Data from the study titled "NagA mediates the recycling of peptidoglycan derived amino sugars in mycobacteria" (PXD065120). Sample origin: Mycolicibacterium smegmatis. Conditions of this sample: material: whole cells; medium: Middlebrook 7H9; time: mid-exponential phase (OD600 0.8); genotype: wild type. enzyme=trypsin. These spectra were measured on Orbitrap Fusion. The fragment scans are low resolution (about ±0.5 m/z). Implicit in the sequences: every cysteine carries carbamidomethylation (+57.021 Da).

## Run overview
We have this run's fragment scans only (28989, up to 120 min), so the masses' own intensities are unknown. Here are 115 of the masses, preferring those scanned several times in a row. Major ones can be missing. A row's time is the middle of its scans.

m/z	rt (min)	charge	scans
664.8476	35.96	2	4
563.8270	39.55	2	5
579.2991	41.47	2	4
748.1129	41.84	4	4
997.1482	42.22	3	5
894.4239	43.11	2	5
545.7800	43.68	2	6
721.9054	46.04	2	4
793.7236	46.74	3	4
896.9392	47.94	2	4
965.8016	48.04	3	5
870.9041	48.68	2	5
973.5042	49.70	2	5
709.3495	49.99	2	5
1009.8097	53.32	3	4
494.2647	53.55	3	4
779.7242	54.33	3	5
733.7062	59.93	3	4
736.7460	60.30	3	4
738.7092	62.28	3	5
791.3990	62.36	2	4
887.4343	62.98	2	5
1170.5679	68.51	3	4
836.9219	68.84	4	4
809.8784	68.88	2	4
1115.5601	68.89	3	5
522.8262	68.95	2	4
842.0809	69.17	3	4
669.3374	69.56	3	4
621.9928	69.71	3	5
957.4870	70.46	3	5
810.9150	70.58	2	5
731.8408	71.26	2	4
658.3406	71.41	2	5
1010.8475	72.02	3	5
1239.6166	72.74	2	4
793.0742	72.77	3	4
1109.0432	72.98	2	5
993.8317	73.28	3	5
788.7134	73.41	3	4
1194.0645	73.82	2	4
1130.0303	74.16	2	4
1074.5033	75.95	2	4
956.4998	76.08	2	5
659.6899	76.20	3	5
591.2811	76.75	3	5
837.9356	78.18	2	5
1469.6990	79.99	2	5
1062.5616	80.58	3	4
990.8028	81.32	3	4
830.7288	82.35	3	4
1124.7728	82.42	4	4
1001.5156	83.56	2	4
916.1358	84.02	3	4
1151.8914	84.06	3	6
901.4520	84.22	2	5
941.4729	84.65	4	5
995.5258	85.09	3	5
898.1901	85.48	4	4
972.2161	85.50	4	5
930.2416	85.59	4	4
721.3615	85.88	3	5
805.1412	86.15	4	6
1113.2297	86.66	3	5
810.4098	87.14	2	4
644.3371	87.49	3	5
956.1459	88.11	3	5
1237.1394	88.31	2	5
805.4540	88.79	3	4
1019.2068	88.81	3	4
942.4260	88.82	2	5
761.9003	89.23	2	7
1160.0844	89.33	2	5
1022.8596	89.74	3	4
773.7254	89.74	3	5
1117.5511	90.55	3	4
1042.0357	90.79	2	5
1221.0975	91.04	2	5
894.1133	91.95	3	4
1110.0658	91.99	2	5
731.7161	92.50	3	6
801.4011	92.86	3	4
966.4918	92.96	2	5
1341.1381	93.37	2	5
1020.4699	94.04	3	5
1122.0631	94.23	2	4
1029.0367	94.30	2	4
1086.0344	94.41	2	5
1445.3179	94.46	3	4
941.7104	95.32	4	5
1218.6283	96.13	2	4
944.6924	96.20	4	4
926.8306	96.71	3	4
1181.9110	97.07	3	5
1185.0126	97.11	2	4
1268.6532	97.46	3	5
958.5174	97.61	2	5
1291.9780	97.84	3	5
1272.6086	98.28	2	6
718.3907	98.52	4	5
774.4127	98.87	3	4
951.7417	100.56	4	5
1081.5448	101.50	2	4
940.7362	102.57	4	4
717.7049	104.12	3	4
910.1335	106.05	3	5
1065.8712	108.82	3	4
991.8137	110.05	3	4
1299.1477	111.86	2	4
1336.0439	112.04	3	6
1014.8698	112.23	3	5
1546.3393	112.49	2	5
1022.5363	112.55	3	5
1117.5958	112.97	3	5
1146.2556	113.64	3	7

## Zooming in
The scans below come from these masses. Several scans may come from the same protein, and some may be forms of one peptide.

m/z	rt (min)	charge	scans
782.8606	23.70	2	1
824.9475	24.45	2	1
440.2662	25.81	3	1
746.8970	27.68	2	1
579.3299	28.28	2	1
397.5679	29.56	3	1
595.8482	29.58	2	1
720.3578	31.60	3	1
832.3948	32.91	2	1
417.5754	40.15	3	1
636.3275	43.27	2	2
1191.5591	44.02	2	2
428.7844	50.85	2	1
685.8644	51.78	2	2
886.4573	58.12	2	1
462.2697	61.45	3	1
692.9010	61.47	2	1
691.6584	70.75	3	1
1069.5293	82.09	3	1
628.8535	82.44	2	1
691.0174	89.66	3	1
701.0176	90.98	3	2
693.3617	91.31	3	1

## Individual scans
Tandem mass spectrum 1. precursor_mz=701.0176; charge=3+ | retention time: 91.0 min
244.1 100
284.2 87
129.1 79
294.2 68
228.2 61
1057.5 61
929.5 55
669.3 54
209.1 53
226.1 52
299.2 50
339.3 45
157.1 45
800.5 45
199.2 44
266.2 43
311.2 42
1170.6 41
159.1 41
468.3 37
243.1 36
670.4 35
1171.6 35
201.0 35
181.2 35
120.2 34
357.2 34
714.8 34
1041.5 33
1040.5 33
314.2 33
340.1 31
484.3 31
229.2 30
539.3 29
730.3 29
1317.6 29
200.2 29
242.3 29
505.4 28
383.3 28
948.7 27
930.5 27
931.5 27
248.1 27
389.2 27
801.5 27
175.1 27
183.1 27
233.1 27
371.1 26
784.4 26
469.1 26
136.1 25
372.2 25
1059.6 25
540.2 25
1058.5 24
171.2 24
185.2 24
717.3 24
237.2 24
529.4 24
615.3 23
Candidates:
* ENLEAVQFLQEMNATVHK | 99%
Marked peaks: imm. F 120.2, y1-H2O 129.1, b2-H2O 226.1, b2 244.1, y2-H2O 266.2, y2 284.2, b3 357.2, y3 383.3, b4-H2O 468.3, y4 484.3, y9(2+) 529.4, b5-H2O or y14(3+) 539.3, y6 669.3, b12(2+) 717.3, b7 784.4, y7 800.5, y7 isotope 801.5, y8 or y16(2+) 929.5, y9 1057.5, y9 isotope 1058.5, y10 1170.6, y10 isotope 1171.6, y11 1317.6

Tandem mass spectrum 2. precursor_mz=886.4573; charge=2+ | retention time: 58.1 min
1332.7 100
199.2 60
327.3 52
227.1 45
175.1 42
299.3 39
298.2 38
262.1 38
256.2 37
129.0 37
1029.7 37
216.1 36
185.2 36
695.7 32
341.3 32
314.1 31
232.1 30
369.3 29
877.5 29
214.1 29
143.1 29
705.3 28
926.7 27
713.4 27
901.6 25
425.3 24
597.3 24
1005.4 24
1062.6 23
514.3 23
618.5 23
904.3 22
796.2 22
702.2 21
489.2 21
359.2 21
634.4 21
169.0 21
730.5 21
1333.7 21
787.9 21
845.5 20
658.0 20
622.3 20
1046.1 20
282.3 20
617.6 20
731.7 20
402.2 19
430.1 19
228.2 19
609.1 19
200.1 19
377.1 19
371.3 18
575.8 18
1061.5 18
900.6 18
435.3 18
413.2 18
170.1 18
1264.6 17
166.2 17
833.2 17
Candidates:
* LLAAAPTETAEEADRIT | 99%
Marked peaks: a2 199.2, b2 227.1, b3 298.2, a4 341.3, b4 369.3, y3-H2O 371.3, y11(2+) 618.5, precursor-H2O(2+) 877.5, y8 904.3, y9 1005.4, y12 1332.7, y12 isotope 1333.7

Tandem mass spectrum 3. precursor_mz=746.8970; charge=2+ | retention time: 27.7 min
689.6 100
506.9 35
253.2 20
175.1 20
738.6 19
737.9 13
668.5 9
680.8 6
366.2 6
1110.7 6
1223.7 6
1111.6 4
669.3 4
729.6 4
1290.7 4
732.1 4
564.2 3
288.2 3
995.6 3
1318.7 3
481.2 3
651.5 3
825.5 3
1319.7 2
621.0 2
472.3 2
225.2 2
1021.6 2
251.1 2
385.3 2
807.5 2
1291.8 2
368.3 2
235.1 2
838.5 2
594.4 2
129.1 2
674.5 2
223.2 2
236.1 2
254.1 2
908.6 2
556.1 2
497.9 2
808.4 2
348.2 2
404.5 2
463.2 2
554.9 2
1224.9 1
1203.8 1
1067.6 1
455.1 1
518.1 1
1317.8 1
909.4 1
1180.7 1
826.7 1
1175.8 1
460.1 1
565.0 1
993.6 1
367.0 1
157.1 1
Candidates:
* DHLDSTRPVSPLR | 99%
Marked peaks: y1 175.1, a2 225.2, b2-H2O 235.1, b2 253.2, y2 288.2, b3 366.2, b3 isotope 367.0, y3-NH3 368.3, y3 385.3, y4 472.3, b4 481.2, y9(2+) 506.9, y10(2+) 564.2, y11(2+) 621.0, y6 668.5, b6 669.3, y12(2+) 689.6, precursor-H2O(2+) 737.9, precursor-NH3(2+) 738.6, b7 825.5, b7 isotope 826.7, y9-NH3 995.6, b9 1021.6, y10-NH3 1110.7, y10-NH3 isotope 1111.6, y11-NH3 1223.7, y11-NH3 isotope 1224.9, a12 1290.7, b12 1318.7, b12 isotope 1319.7

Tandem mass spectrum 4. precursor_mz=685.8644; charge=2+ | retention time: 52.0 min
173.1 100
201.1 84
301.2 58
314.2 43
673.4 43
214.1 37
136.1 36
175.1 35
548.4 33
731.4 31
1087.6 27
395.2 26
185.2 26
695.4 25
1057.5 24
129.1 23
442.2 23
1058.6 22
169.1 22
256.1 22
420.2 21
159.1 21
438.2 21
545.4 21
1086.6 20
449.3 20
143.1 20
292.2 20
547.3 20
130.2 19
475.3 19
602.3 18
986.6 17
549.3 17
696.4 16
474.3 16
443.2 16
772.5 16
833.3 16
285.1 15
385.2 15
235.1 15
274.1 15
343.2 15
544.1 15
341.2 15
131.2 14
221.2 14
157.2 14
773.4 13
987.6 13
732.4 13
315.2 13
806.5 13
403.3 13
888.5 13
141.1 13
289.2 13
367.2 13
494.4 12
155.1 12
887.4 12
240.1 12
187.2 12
Candidates:
* SLLAYQWAHPGK | 99%
Marked peaks: y1-H2O 129.1, imm. Y 136.1, imm. W 159.1, a2 173.1, y2-NH3 187.2, b2 201.1, y3 301.2, b3 314.2, b4-H2O 367.2, b4 385.2, y4-H2O 420.2, y4 438.2, b5 548.4, y6 695.4, y8 986.6, y8 isotope 987.6, y9 1057.5

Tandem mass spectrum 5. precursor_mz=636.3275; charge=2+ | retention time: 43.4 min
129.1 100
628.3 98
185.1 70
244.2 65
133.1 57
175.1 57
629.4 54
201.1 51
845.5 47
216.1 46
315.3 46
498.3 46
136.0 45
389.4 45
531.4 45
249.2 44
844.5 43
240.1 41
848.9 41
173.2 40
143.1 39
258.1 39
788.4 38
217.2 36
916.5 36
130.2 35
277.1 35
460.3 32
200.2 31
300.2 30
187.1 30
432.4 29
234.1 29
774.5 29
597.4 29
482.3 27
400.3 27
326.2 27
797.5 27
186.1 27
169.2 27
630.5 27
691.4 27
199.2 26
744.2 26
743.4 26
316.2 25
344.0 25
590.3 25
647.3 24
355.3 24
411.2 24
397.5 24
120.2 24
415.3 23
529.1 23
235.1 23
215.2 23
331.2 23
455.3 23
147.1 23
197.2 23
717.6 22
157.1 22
Candidates:
* AGADLTDPAAIEK | 99%
Marked peaks: b2 129.1, y1 147.1, b3 200.2, b4 315.3, y3 389.4, a5 400.3, y4 460.3, y5 531.4, y6 628.3, y7 743.4, y8 844.5

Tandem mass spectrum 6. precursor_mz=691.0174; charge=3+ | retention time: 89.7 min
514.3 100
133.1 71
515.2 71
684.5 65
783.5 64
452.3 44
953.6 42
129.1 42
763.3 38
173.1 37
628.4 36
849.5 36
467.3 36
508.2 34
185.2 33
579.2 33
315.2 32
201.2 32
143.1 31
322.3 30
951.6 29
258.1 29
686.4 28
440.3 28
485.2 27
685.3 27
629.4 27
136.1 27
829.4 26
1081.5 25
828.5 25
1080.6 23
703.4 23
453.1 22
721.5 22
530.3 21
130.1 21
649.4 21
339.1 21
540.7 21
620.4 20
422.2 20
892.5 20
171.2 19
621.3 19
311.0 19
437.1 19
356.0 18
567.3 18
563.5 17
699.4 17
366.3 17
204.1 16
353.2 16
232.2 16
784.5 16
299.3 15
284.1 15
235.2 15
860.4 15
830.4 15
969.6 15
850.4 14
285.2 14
Candidates:
* LPQIPATTEEVEALAADM[Oxidation]R | 99%
Marked peaks: b3 339.1, y3 437.1, b4 452.3, b9-H2O(2+) 467.3, y4 508.2, b10(2+) 540.7, y5 579.2, b6 620.4, b7-H2O 703.4, b7 721.5, y7 763.3, y8 892.5, b9 951.6, b10 1080.6

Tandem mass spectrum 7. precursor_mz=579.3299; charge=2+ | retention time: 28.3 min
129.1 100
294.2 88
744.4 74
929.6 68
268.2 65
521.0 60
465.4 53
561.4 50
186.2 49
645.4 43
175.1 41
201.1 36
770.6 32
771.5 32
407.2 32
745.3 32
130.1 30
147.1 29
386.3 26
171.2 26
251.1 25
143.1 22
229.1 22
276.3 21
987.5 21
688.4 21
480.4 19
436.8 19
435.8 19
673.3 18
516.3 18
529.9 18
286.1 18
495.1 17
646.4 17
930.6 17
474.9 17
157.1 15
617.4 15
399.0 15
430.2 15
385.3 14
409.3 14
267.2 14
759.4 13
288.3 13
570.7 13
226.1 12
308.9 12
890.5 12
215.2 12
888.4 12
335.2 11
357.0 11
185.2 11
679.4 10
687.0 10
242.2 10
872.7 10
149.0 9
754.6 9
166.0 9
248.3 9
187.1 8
Candidates:
* VEGKVEEVLR | 99%
Marked peaks: y1-H2O 157.1, y1 175.1, a2 201.1, b2 229.1, b3-H2O 268.2, b3 286.1, y2 288.3, a4 386.3, y7(2+) 436.8, y8(2+) 465.4, y4 516.3, y9(2+) 529.9, precursor-H2O(2+) 570.7, y5 645.4, y5 isotope 646.4, y6 744.4, y6 isotope 745.3, y7 872.7, y8 929.6, y8 isotope 930.6

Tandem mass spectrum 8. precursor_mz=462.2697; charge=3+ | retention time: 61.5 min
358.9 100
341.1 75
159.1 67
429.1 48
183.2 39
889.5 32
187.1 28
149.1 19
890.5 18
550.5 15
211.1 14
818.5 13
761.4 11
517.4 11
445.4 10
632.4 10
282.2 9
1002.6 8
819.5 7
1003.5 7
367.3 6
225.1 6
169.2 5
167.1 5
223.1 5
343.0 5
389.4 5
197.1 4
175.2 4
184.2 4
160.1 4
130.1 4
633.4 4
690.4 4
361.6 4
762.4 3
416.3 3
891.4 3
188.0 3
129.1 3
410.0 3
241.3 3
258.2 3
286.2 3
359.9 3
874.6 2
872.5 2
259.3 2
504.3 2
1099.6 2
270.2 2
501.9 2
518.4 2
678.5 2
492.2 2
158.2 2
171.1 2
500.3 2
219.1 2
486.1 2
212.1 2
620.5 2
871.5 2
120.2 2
Candidates:
* SVVPIAWDTLRK | 99%
Marked peaks: y1-H2O 129.1, y1-NH3 130.1, imm. W 159.1, b2-H2O 169.2, b2 187.1, a3 258.2, y6(2+) 410.0, y3 416.3, y7(2+) 445.4, y4 517.4, y4 isotope 518.4, y9(2+) 550.5, y5 632.4, y5 isotope 633.4, y6 818.5, y6 isotope 819.5, y7-NH3 872.5, y7 889.5, y7 isotope 890.5, y8 1002.6, y8 isotope 1003.5, y9 1099.6

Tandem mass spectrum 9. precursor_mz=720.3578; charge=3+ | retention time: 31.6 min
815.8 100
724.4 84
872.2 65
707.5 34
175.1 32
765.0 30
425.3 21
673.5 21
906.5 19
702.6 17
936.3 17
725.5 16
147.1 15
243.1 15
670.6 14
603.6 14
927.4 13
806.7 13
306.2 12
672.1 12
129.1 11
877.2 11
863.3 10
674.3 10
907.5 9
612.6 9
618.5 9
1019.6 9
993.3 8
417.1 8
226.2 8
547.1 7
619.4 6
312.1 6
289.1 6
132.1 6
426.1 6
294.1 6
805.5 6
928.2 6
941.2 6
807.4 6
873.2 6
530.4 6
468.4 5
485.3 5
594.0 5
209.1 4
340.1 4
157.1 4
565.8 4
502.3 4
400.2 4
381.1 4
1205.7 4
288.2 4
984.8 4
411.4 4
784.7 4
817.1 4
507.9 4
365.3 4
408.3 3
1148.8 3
Candidates:
* SSNQLTDAHLRPDPSDIHR | 99%
Marked peaks: a2 147.1, y1 or b2 175.1, b3 289.1, y2-H2O 294.1, y2 312.1, b4-NH3 400.2, y3-NH3 408.3, b4 417.1, y3 425.3, y3 isotope 426.1, a5 502.3, b5 530.4, y9(2+) 547.1, y10(2+) or b11-H2O(2+) 603.6, b11(2+) 612.6, y11(2+) 672.1, y12(2+) 707.5, y6 724.4, y6 isotope 725.5, y13(2+) 765.0, y14(2+) 815.8, y15(2+) 872.2, y16-NH3(2+) or y16-H2O(2+) 927.4, y16(2+) 936.3, y17(2+) or b18(2+) 993.3

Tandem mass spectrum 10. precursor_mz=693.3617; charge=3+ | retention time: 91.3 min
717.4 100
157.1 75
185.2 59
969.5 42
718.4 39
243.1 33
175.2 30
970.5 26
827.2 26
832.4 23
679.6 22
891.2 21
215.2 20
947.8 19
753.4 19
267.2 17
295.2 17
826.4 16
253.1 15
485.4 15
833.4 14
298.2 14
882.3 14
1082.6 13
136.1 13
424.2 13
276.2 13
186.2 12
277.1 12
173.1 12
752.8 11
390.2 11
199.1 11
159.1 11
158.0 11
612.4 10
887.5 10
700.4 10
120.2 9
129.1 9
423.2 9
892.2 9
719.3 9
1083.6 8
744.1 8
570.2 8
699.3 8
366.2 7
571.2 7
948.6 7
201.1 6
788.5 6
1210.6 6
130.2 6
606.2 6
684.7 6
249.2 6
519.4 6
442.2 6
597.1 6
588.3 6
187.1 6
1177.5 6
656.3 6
Candidates:
* ALLEFFFQIHDPTTKDR | 99%
Marked peaks: imm. F 120.2, y1-H2O or a2 157.1, y1 175.2, b2 185.2, b3 298.2, y8(2+) 485.4, y4 519.4, y11(2+) 679.6, y6-H2O 699.3, y6-NH3 700.4, y6 717.4, y6 isotope 718.4, y12-H2O(2+) 744.1, y12(2+) 752.8, y13(2+) 826.4, y7 832.4, y7 isotope 833.4, y14(2+) 891.2, y15(2+) 947.8, y8 969.5, y8 isotope 970.5, y9 1082.6, y9 isotope 1083.6, y10 1210.6

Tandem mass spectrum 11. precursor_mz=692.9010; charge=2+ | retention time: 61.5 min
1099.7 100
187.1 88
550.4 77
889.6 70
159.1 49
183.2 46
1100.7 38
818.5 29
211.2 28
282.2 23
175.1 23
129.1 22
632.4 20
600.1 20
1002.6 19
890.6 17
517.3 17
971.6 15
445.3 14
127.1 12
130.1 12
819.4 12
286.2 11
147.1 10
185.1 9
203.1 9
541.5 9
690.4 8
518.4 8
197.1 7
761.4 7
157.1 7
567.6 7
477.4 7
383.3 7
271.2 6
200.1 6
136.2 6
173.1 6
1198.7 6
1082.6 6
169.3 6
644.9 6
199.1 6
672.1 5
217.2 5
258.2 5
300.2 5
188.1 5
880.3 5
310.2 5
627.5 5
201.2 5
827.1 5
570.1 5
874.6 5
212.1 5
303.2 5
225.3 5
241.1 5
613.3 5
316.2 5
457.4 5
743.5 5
Same neutral mass as scan 8, in a different charge state and at about the same time. Shared peaks include scan 8's y4, y5, y6, y7, y7(2+), y8, y9 and y9(2+).
Candidates:
* SVVPIAWDTLRK | 99%
Marked peaks: y1-H2O 129.1, y1 147.1, b2-H2O 169.3, b2 187.1, a3 258.2, b3 286.2, y2 303.2, b4 383.3, y7(2+) 445.3, y4 517.3, y4 isotope 518.4, y9-H2O(2+) 541.5, y9(2+) 550.4, y10(2+) 600.1, y5 632.4, y6 818.5, y6 isotope 819.4, y7 889.6, y7 isotope 890.6, y8 1002.6, b10 1082.6, y9 1099.7, y9 isotope 1100.7, y10 1198.7

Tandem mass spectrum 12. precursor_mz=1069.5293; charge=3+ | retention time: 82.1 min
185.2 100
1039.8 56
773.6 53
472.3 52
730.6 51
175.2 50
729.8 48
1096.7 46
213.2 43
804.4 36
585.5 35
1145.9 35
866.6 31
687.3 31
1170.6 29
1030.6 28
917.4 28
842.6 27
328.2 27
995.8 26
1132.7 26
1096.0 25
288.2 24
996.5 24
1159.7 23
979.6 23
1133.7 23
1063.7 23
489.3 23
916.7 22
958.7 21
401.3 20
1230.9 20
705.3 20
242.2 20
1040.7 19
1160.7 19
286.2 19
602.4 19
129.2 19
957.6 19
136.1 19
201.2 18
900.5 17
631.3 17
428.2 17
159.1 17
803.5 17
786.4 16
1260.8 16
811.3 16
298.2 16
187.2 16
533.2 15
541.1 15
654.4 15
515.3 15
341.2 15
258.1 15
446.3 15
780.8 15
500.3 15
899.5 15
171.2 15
Candidates:
* LVDSGCDGLVLSGTTGESPTTSDDEKIALLR | 99%
Marked peaks: y1 175.2, a2 185.2, y3(2+) 201.2, b2 213.2, y2 288.2, b3 328.2, y3 401.3, b5 or y4 472.3, y5 585.5, y14(2+) 773.6, b8-H2O 786.4, b8 804.4, y7 842.6, y16(2+) 866.6, b9-H2O 899.5, b9 917.4, y8 957.6, y18-H2O(2+) 958.7, y20-H2O(2+) 1030.6, y20(2+) 1039.8, precursor-H2O(3+) 1063.7, y21(2+) 1096.0, y22(2+) 1145.9, y10 1159.7, y10 isotope 1160.7, y24(2+) 1230.9, y11 1260.8

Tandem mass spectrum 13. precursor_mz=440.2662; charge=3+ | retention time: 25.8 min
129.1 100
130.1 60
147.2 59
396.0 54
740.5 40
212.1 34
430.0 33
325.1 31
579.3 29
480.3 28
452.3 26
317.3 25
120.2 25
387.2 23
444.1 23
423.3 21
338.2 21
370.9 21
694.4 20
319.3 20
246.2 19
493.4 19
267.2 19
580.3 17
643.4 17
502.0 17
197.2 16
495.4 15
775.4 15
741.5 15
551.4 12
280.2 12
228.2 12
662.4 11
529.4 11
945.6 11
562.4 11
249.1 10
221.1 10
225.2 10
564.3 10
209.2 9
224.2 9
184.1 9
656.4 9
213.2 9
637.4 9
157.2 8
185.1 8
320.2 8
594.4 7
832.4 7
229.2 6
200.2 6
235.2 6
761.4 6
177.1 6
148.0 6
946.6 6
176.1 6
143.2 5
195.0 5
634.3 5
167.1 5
Candidates:
* KLAEHPNIVAVK | 99%
Marked peaks: y1-H2O 129.1, y1 147.2, b3(2+) 157.2, b2-H2O 224.2, b2-NH3 225.2, y2-H2O 228.2, y2 246.2, y3 317.3, y7(2+) 370.9, b7(2+) 396.0, b8(2+) 452.3, b9(2+) 502.0, y5 529.4, b5-NH3 562.4, b5 579.3, y6 643.4, y7 740.5, y7 isotope 741.5

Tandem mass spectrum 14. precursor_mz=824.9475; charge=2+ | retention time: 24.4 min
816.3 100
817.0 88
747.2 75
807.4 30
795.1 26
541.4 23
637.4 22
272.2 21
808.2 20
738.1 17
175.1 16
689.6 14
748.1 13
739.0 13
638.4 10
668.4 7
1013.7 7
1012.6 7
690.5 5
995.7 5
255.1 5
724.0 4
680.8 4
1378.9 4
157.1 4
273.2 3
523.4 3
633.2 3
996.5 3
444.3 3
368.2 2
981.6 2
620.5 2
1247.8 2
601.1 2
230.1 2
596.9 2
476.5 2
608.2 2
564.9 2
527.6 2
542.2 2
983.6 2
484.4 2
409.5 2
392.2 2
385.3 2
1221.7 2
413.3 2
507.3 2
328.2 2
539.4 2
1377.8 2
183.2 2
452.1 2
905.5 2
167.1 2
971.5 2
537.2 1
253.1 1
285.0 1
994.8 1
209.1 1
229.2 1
Against scan 3, the neutral mass is about 156.10 Da heavier. The peaks in common include scan 3's y1, y3, y6 and y12(2+). Moved by the same mass: that scan's b4 to 637.4 (b5 here), b7 to 981.6 (b8 here).
Candidates:
* RDHLDSTRPVSPLR | 99%
Marked peaks: y1-H2O 157.1, y1 175.1, b2-NH3 255.1, b2 272.2, y3-NH3 368.2, y3 385.3, b5 637.4, b5 isotope 638.4, y6 668.4, y12(2+) 689.6, b13(2+) or y13-H2O(2+) 738.1, y13(2+) 747.2, b7-H2O 807.4, precursor-H2O(2+) 816.3, b8 981.6, y9-NH3 995.7, y9-NH3 isotope 996.5, y9 1012.6

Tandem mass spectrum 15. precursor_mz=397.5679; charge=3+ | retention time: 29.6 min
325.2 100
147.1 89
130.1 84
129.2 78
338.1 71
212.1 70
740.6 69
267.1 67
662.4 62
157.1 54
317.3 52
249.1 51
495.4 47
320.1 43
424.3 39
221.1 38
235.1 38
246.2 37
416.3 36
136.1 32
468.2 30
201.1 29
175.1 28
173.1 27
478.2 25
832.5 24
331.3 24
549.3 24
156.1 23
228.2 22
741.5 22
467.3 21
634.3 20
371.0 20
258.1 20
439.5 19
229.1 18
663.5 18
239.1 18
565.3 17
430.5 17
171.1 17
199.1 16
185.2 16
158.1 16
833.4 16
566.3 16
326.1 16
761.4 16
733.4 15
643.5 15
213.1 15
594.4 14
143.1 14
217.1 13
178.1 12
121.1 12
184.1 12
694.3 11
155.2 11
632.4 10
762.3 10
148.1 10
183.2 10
Compared with scan 13, this peptide measures about 128.09 Da lighter. Shared peaks include scan 13's y1, y2, y3, y6, y7 and y7(2+).
Candidates:
* LAEHPNIVAVK | 99%
Marked peaks: y1-H2O 129.2, y1 147.1, a2 157.1, b2 185.2, y2-H2O 228.2, y2 246.2, y3 317.3, y7(2+) 371.0, y4 416.3, y8(2+) 439.5, y6 643.5, b6 662.4, b6 isotope 663.5, y7 740.6, y7 isotope 741.5

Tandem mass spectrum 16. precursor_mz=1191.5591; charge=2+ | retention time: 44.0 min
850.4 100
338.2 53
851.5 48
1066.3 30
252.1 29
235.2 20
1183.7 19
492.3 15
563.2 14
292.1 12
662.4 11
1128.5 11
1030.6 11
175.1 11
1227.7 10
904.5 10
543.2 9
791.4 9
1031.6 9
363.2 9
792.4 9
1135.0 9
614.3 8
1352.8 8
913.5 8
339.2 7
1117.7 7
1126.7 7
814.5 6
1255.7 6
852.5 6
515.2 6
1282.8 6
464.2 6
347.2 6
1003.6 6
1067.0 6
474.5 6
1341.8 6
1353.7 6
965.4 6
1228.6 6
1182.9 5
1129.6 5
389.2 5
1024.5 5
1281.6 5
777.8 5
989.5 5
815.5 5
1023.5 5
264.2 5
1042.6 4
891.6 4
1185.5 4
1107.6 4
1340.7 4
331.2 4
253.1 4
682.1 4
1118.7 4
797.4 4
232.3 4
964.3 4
Candidates:
* NHPGHAEAVEIVYDPAQTDYR | 99%
Marked peaks: y1 175.1, b2-NH3 235.2, b2 252.1, b3-H2O 331.2, y2 338.2, b4-NH3 389.2, b5 543.2, b6 614.3, b8-NH3 797.4, b8 814.5, y7 850.4, y7 isotope 851.5, b9 913.5, y8 965.4, b10-H2O 1024.5, b10 1042.6, y19(2+) 1066.3, y9 1128.5, y9 isotope 1129.6, y20(2+) 1135.0, y10 1227.7, y10 isotope 1228.6, y11 1340.7

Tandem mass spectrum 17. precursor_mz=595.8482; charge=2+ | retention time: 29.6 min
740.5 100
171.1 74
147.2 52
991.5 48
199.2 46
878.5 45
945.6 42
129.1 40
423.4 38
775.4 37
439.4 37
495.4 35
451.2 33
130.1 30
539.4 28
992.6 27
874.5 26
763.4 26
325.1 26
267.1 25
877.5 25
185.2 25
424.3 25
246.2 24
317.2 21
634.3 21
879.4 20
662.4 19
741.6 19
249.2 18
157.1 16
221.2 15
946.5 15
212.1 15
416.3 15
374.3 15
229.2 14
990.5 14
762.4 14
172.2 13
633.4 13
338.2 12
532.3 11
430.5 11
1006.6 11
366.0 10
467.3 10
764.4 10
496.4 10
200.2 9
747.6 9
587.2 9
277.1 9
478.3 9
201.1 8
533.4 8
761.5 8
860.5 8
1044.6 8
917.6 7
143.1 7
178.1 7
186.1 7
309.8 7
The same neutral mass as scan 15, in a different charge state and at about the same time. Shared peaks include that scan's b2, b6, y1, y2, y3, y4, y7 and y8(2+).
Candidates:
* LAEHPNIVAVK | 99%
Marked peaks: y1-H2O 129.1, y1 147.2, a2 157.1, b2 185.2, y2-NH3 229.2, y2 246.2, y3 317.2, y4 416.3, y8(2+) 439.4, b4 451.2, y10(2+) 539.4, a6 634.3, b6 662.4, y7 740.5, y7 isotope 741.6, b7 775.4, y8-NH3 860.5, b8 874.5, y8 877.5, a9 917.6, b9 945.6, b9 isotope 946.5, y9 1006.6, b10 1044.6

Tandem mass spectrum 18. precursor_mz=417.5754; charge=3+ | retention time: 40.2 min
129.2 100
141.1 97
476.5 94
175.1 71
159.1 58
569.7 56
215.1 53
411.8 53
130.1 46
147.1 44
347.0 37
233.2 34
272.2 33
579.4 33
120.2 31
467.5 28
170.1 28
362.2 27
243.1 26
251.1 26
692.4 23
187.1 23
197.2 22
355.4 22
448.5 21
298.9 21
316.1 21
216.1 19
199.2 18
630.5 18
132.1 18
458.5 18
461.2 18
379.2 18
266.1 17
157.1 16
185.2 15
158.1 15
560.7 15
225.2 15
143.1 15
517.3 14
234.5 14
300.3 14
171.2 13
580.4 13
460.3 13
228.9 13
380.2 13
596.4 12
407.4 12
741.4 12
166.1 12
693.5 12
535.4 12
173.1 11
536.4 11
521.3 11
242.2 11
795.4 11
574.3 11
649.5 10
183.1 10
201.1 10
Candidates:
* LWEILGAHRR | 99%
Marked peaks: imm. W 159.1, y1 175.1, a2 272.2, y5(2+) 298.9, b2 300.3, y6(2+) 355.4, y8(2+) 476.5, y4-H2O 521.3, y9(2+) 569.7, y5 596.4

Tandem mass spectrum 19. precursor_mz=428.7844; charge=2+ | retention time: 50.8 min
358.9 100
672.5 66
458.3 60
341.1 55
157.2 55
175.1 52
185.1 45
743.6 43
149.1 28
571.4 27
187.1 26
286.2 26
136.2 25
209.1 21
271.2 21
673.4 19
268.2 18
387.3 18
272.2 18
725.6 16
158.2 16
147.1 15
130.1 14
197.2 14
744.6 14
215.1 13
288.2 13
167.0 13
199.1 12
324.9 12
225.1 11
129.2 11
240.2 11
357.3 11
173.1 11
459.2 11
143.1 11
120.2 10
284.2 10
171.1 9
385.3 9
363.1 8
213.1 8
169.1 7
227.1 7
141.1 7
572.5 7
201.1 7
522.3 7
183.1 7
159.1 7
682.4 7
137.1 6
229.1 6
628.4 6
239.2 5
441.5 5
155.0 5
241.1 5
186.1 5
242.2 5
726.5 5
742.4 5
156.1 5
Candidates:
* IATLAVLR | 99%
Marked peaks: a2 157.2, y1 175.1, b2 185.1, b3-H2O 268.2, y2-NH3 271.2, b3 286.2, y2 288.2, y3 387.3, y4 458.3, y4 isotope 459.2, y5 571.4, y5 isotope 572.5, y6 672.5, y6 isotope 673.4, b7 682.4, y7 743.6, y7 isotope 744.6

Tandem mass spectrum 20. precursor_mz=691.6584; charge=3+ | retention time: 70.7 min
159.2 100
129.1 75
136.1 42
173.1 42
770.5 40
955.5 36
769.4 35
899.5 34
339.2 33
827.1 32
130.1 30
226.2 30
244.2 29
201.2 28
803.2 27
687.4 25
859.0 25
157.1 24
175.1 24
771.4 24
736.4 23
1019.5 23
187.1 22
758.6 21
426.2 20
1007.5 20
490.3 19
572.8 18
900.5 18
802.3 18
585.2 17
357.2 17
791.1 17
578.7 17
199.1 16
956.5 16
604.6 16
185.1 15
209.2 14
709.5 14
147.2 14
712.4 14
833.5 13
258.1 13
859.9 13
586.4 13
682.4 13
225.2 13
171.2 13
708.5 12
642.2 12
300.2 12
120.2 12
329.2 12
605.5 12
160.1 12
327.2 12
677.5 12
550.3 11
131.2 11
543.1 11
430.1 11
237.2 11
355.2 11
Candidates:
* GVSLIGEFNHWGGNDAPM[Oxidation]R | 99%
Marked peaks: imm. F 120.2, a2 129.1, b2 157.1, imm. W 159.2, y1 175.1, b3-H2O 226.2, b3 244.2, b4-H2O 339.2, b4 357.2, y4 490.3, y10(2+) 578.7, y12(2+) 709.5, y14(2+) 802.3, y8 833.5, y15(2+) 859.0, b9-H2O 899.5, b9-H2O isotope 900.5, y9 1019.5

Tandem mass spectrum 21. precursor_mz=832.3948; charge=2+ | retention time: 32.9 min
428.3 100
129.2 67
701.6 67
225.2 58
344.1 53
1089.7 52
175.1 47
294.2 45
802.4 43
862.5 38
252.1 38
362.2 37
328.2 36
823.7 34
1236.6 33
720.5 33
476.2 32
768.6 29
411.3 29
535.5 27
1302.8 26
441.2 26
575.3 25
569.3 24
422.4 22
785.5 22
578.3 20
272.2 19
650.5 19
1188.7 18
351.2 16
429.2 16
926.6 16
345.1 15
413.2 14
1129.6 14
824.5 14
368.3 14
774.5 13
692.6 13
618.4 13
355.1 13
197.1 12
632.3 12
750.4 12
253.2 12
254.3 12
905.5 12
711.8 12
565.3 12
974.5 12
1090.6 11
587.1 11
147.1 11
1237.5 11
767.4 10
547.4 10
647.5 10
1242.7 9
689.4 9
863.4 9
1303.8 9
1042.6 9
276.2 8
Candidates:
* FDGTALYEHSDPRR | 90%
Marked peaks: y1 175.1, y3-NH3 411.3, y3 428.3, y3 isotope 429.2, y9(2+) or b6-H2O 587.1, y12(2+) 701.6, b7-H2O or y6-NH3 750.4, y6 767.4, b7 768.6, precursor-H2O(2+) 823.7, b11 1236.6, b11 isotope 1237.5

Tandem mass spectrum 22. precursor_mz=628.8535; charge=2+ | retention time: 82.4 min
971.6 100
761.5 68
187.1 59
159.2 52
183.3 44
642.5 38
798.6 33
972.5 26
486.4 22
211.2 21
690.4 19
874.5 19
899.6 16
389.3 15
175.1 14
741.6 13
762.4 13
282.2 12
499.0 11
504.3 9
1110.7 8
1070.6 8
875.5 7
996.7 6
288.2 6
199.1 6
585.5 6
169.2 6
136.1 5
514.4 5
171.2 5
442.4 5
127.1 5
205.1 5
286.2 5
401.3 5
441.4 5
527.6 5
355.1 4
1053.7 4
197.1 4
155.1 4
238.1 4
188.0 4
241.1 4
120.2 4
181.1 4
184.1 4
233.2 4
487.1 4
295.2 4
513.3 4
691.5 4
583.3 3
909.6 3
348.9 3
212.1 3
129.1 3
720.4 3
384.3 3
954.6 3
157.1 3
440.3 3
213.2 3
Relative to scan 8, the neutral mass is about 128.09 Da lighter. Recurring here: scan 8's b2. Moved by the same mass: that scan's y3 to 288.2 (y2 here), y4 to 389.3 (y3 here), y5 to 504.3 (y4 here), y6 to 690.4 (y5 here), y7 to 761.5 (y6 here).
Candidates:
* SVVPIAWDTLR | 99%
Marked peaks: y1-H2O 157.1, b2-H2O 169.2, y1 175.1, b2 187.1, b3 286.2, y2 288.2, y3 389.3, y8(2+) 486.4, y4 504.3, y10(2+) 585.5, y5 690.4, y5 isotope 691.5, y6 761.5, y6 isotope 762.4, y7 874.5, y7 isotope 875.5, y8-NH3 954.6, y8 971.6, y8 isotope 972.5, y9 1070.6

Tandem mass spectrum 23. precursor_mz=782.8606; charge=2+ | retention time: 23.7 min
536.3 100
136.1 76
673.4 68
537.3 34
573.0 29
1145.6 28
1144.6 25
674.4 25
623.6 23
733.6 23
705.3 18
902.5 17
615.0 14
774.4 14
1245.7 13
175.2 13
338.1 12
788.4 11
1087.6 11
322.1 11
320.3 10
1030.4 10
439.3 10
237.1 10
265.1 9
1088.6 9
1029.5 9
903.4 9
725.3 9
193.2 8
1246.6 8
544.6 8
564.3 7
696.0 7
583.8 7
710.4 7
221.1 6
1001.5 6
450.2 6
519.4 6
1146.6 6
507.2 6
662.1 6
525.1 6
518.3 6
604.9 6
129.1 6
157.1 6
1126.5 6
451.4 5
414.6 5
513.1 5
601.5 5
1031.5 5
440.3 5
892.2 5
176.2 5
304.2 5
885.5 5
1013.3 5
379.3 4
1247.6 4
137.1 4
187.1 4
Candidates:
* VGYTGGQNDHPTYR | 99%
Marked peaks: a2 129.1, imm. Y 136.1, y1 175.2, b3 320.3, y3 439.3, y4-NH3 519.4, y4 536.3, y4 isotope 537.3, y9(2+) 544.6, y10(2+) 573.0, y11(2+) 623.6, y5 673.4, y5 isotope 674.4, y13(2+) 733.6, y6 788.4, y7-NH3 885.5, y7 902.5, y7 isotope 903.4, a10 1001.5, b10 1029.5, y8 1030.4, y8 isotope 1031.5, y9 1087.6, y9 isotope 1088.6, y10 1144.6, y11 1245.7, y11 isotope 1246.6

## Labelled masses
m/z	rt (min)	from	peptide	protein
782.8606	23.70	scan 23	VGYTGGQNDHPTYR	msrA
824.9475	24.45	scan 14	RDHLDSTRPVSPLR	cmk
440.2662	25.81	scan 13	KLAEHPNIVAVK	dapA
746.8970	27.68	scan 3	DHLDSTRPVSPLR	cmk
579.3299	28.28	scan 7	VEGKVEEVLR	Uncharacterized protein (I7F7Y9)
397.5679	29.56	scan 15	LAEHPNIVAVK	dapA
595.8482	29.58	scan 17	LAEHPNIVAVK	dapA
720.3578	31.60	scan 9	SSNQLTDAHLRPDPSDIHR	glgB
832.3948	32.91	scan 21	FDGTALYEHSDPRR	glgB
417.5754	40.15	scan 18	LWEILGAHRR	glgB
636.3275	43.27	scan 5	AGADLTDPAAIEK	cmk
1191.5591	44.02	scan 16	NHPGHAEAVEIVYDPAQTDYR	msrA
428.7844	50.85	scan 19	IATLAVLR	cmk
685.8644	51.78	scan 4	SLLAYQWAHPGK	glgB
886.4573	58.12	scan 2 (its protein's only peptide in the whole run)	LLAAAPTETAEEADRIT	DNA 3'-5' helicase (I7FZ56) (rests on one peptide)
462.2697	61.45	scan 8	SVVPIAWDTLRK	dapA
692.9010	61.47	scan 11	SVVPIAWDTLRK	dapA
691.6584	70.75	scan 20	GVSLIGEFNHWGGNDAPM[Oxidation]R	glgB
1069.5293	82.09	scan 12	LVDSGCDGLVLSGTTGESPTTSDDEKIALLR	dapA
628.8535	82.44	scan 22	SVVPIAWDTLR	dapA
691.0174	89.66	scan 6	LPQIPATTEEVEALAADM[Oxidation]R	dapA
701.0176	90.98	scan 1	ENLEAVQFLQEMNATVHK	glgB
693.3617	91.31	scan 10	ALLEFFFQIHDPTTKDR	msrA

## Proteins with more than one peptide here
- Scans 1, 4, 9, 18, 20 and 21: 6 peptides of 1,4-alpha-glucan branching enzyme GlgB (glgB, A0R1Y4). These scans cover residues 4-22, 131-140, 163-181, 362-375, 442-459 and 563-574 of its 736 residues.
- Scans 3, 5, 14 and 19: 4 peptides of Cytidylate kinase (cmk, A0QYQ0). These scans cover residues 41-61 and 181-194 of its 228 residues.
- Scans 6, 8, 11, 12, 13, 15, 17 and 22: 6 peptides of 4-hydroxy-tetrahydrodipicolinate synthase (dapA, I7G0H6). These scans cover residues 41-71, 149-171 and 276-294 of its 300 residues.
- Scans 10, 16 and 23: 3 peptides of Peptide methionine sulfoxide reductase MsrA (msrA, A0R6A2). These scans cover residues 32-83 of its 171 residues.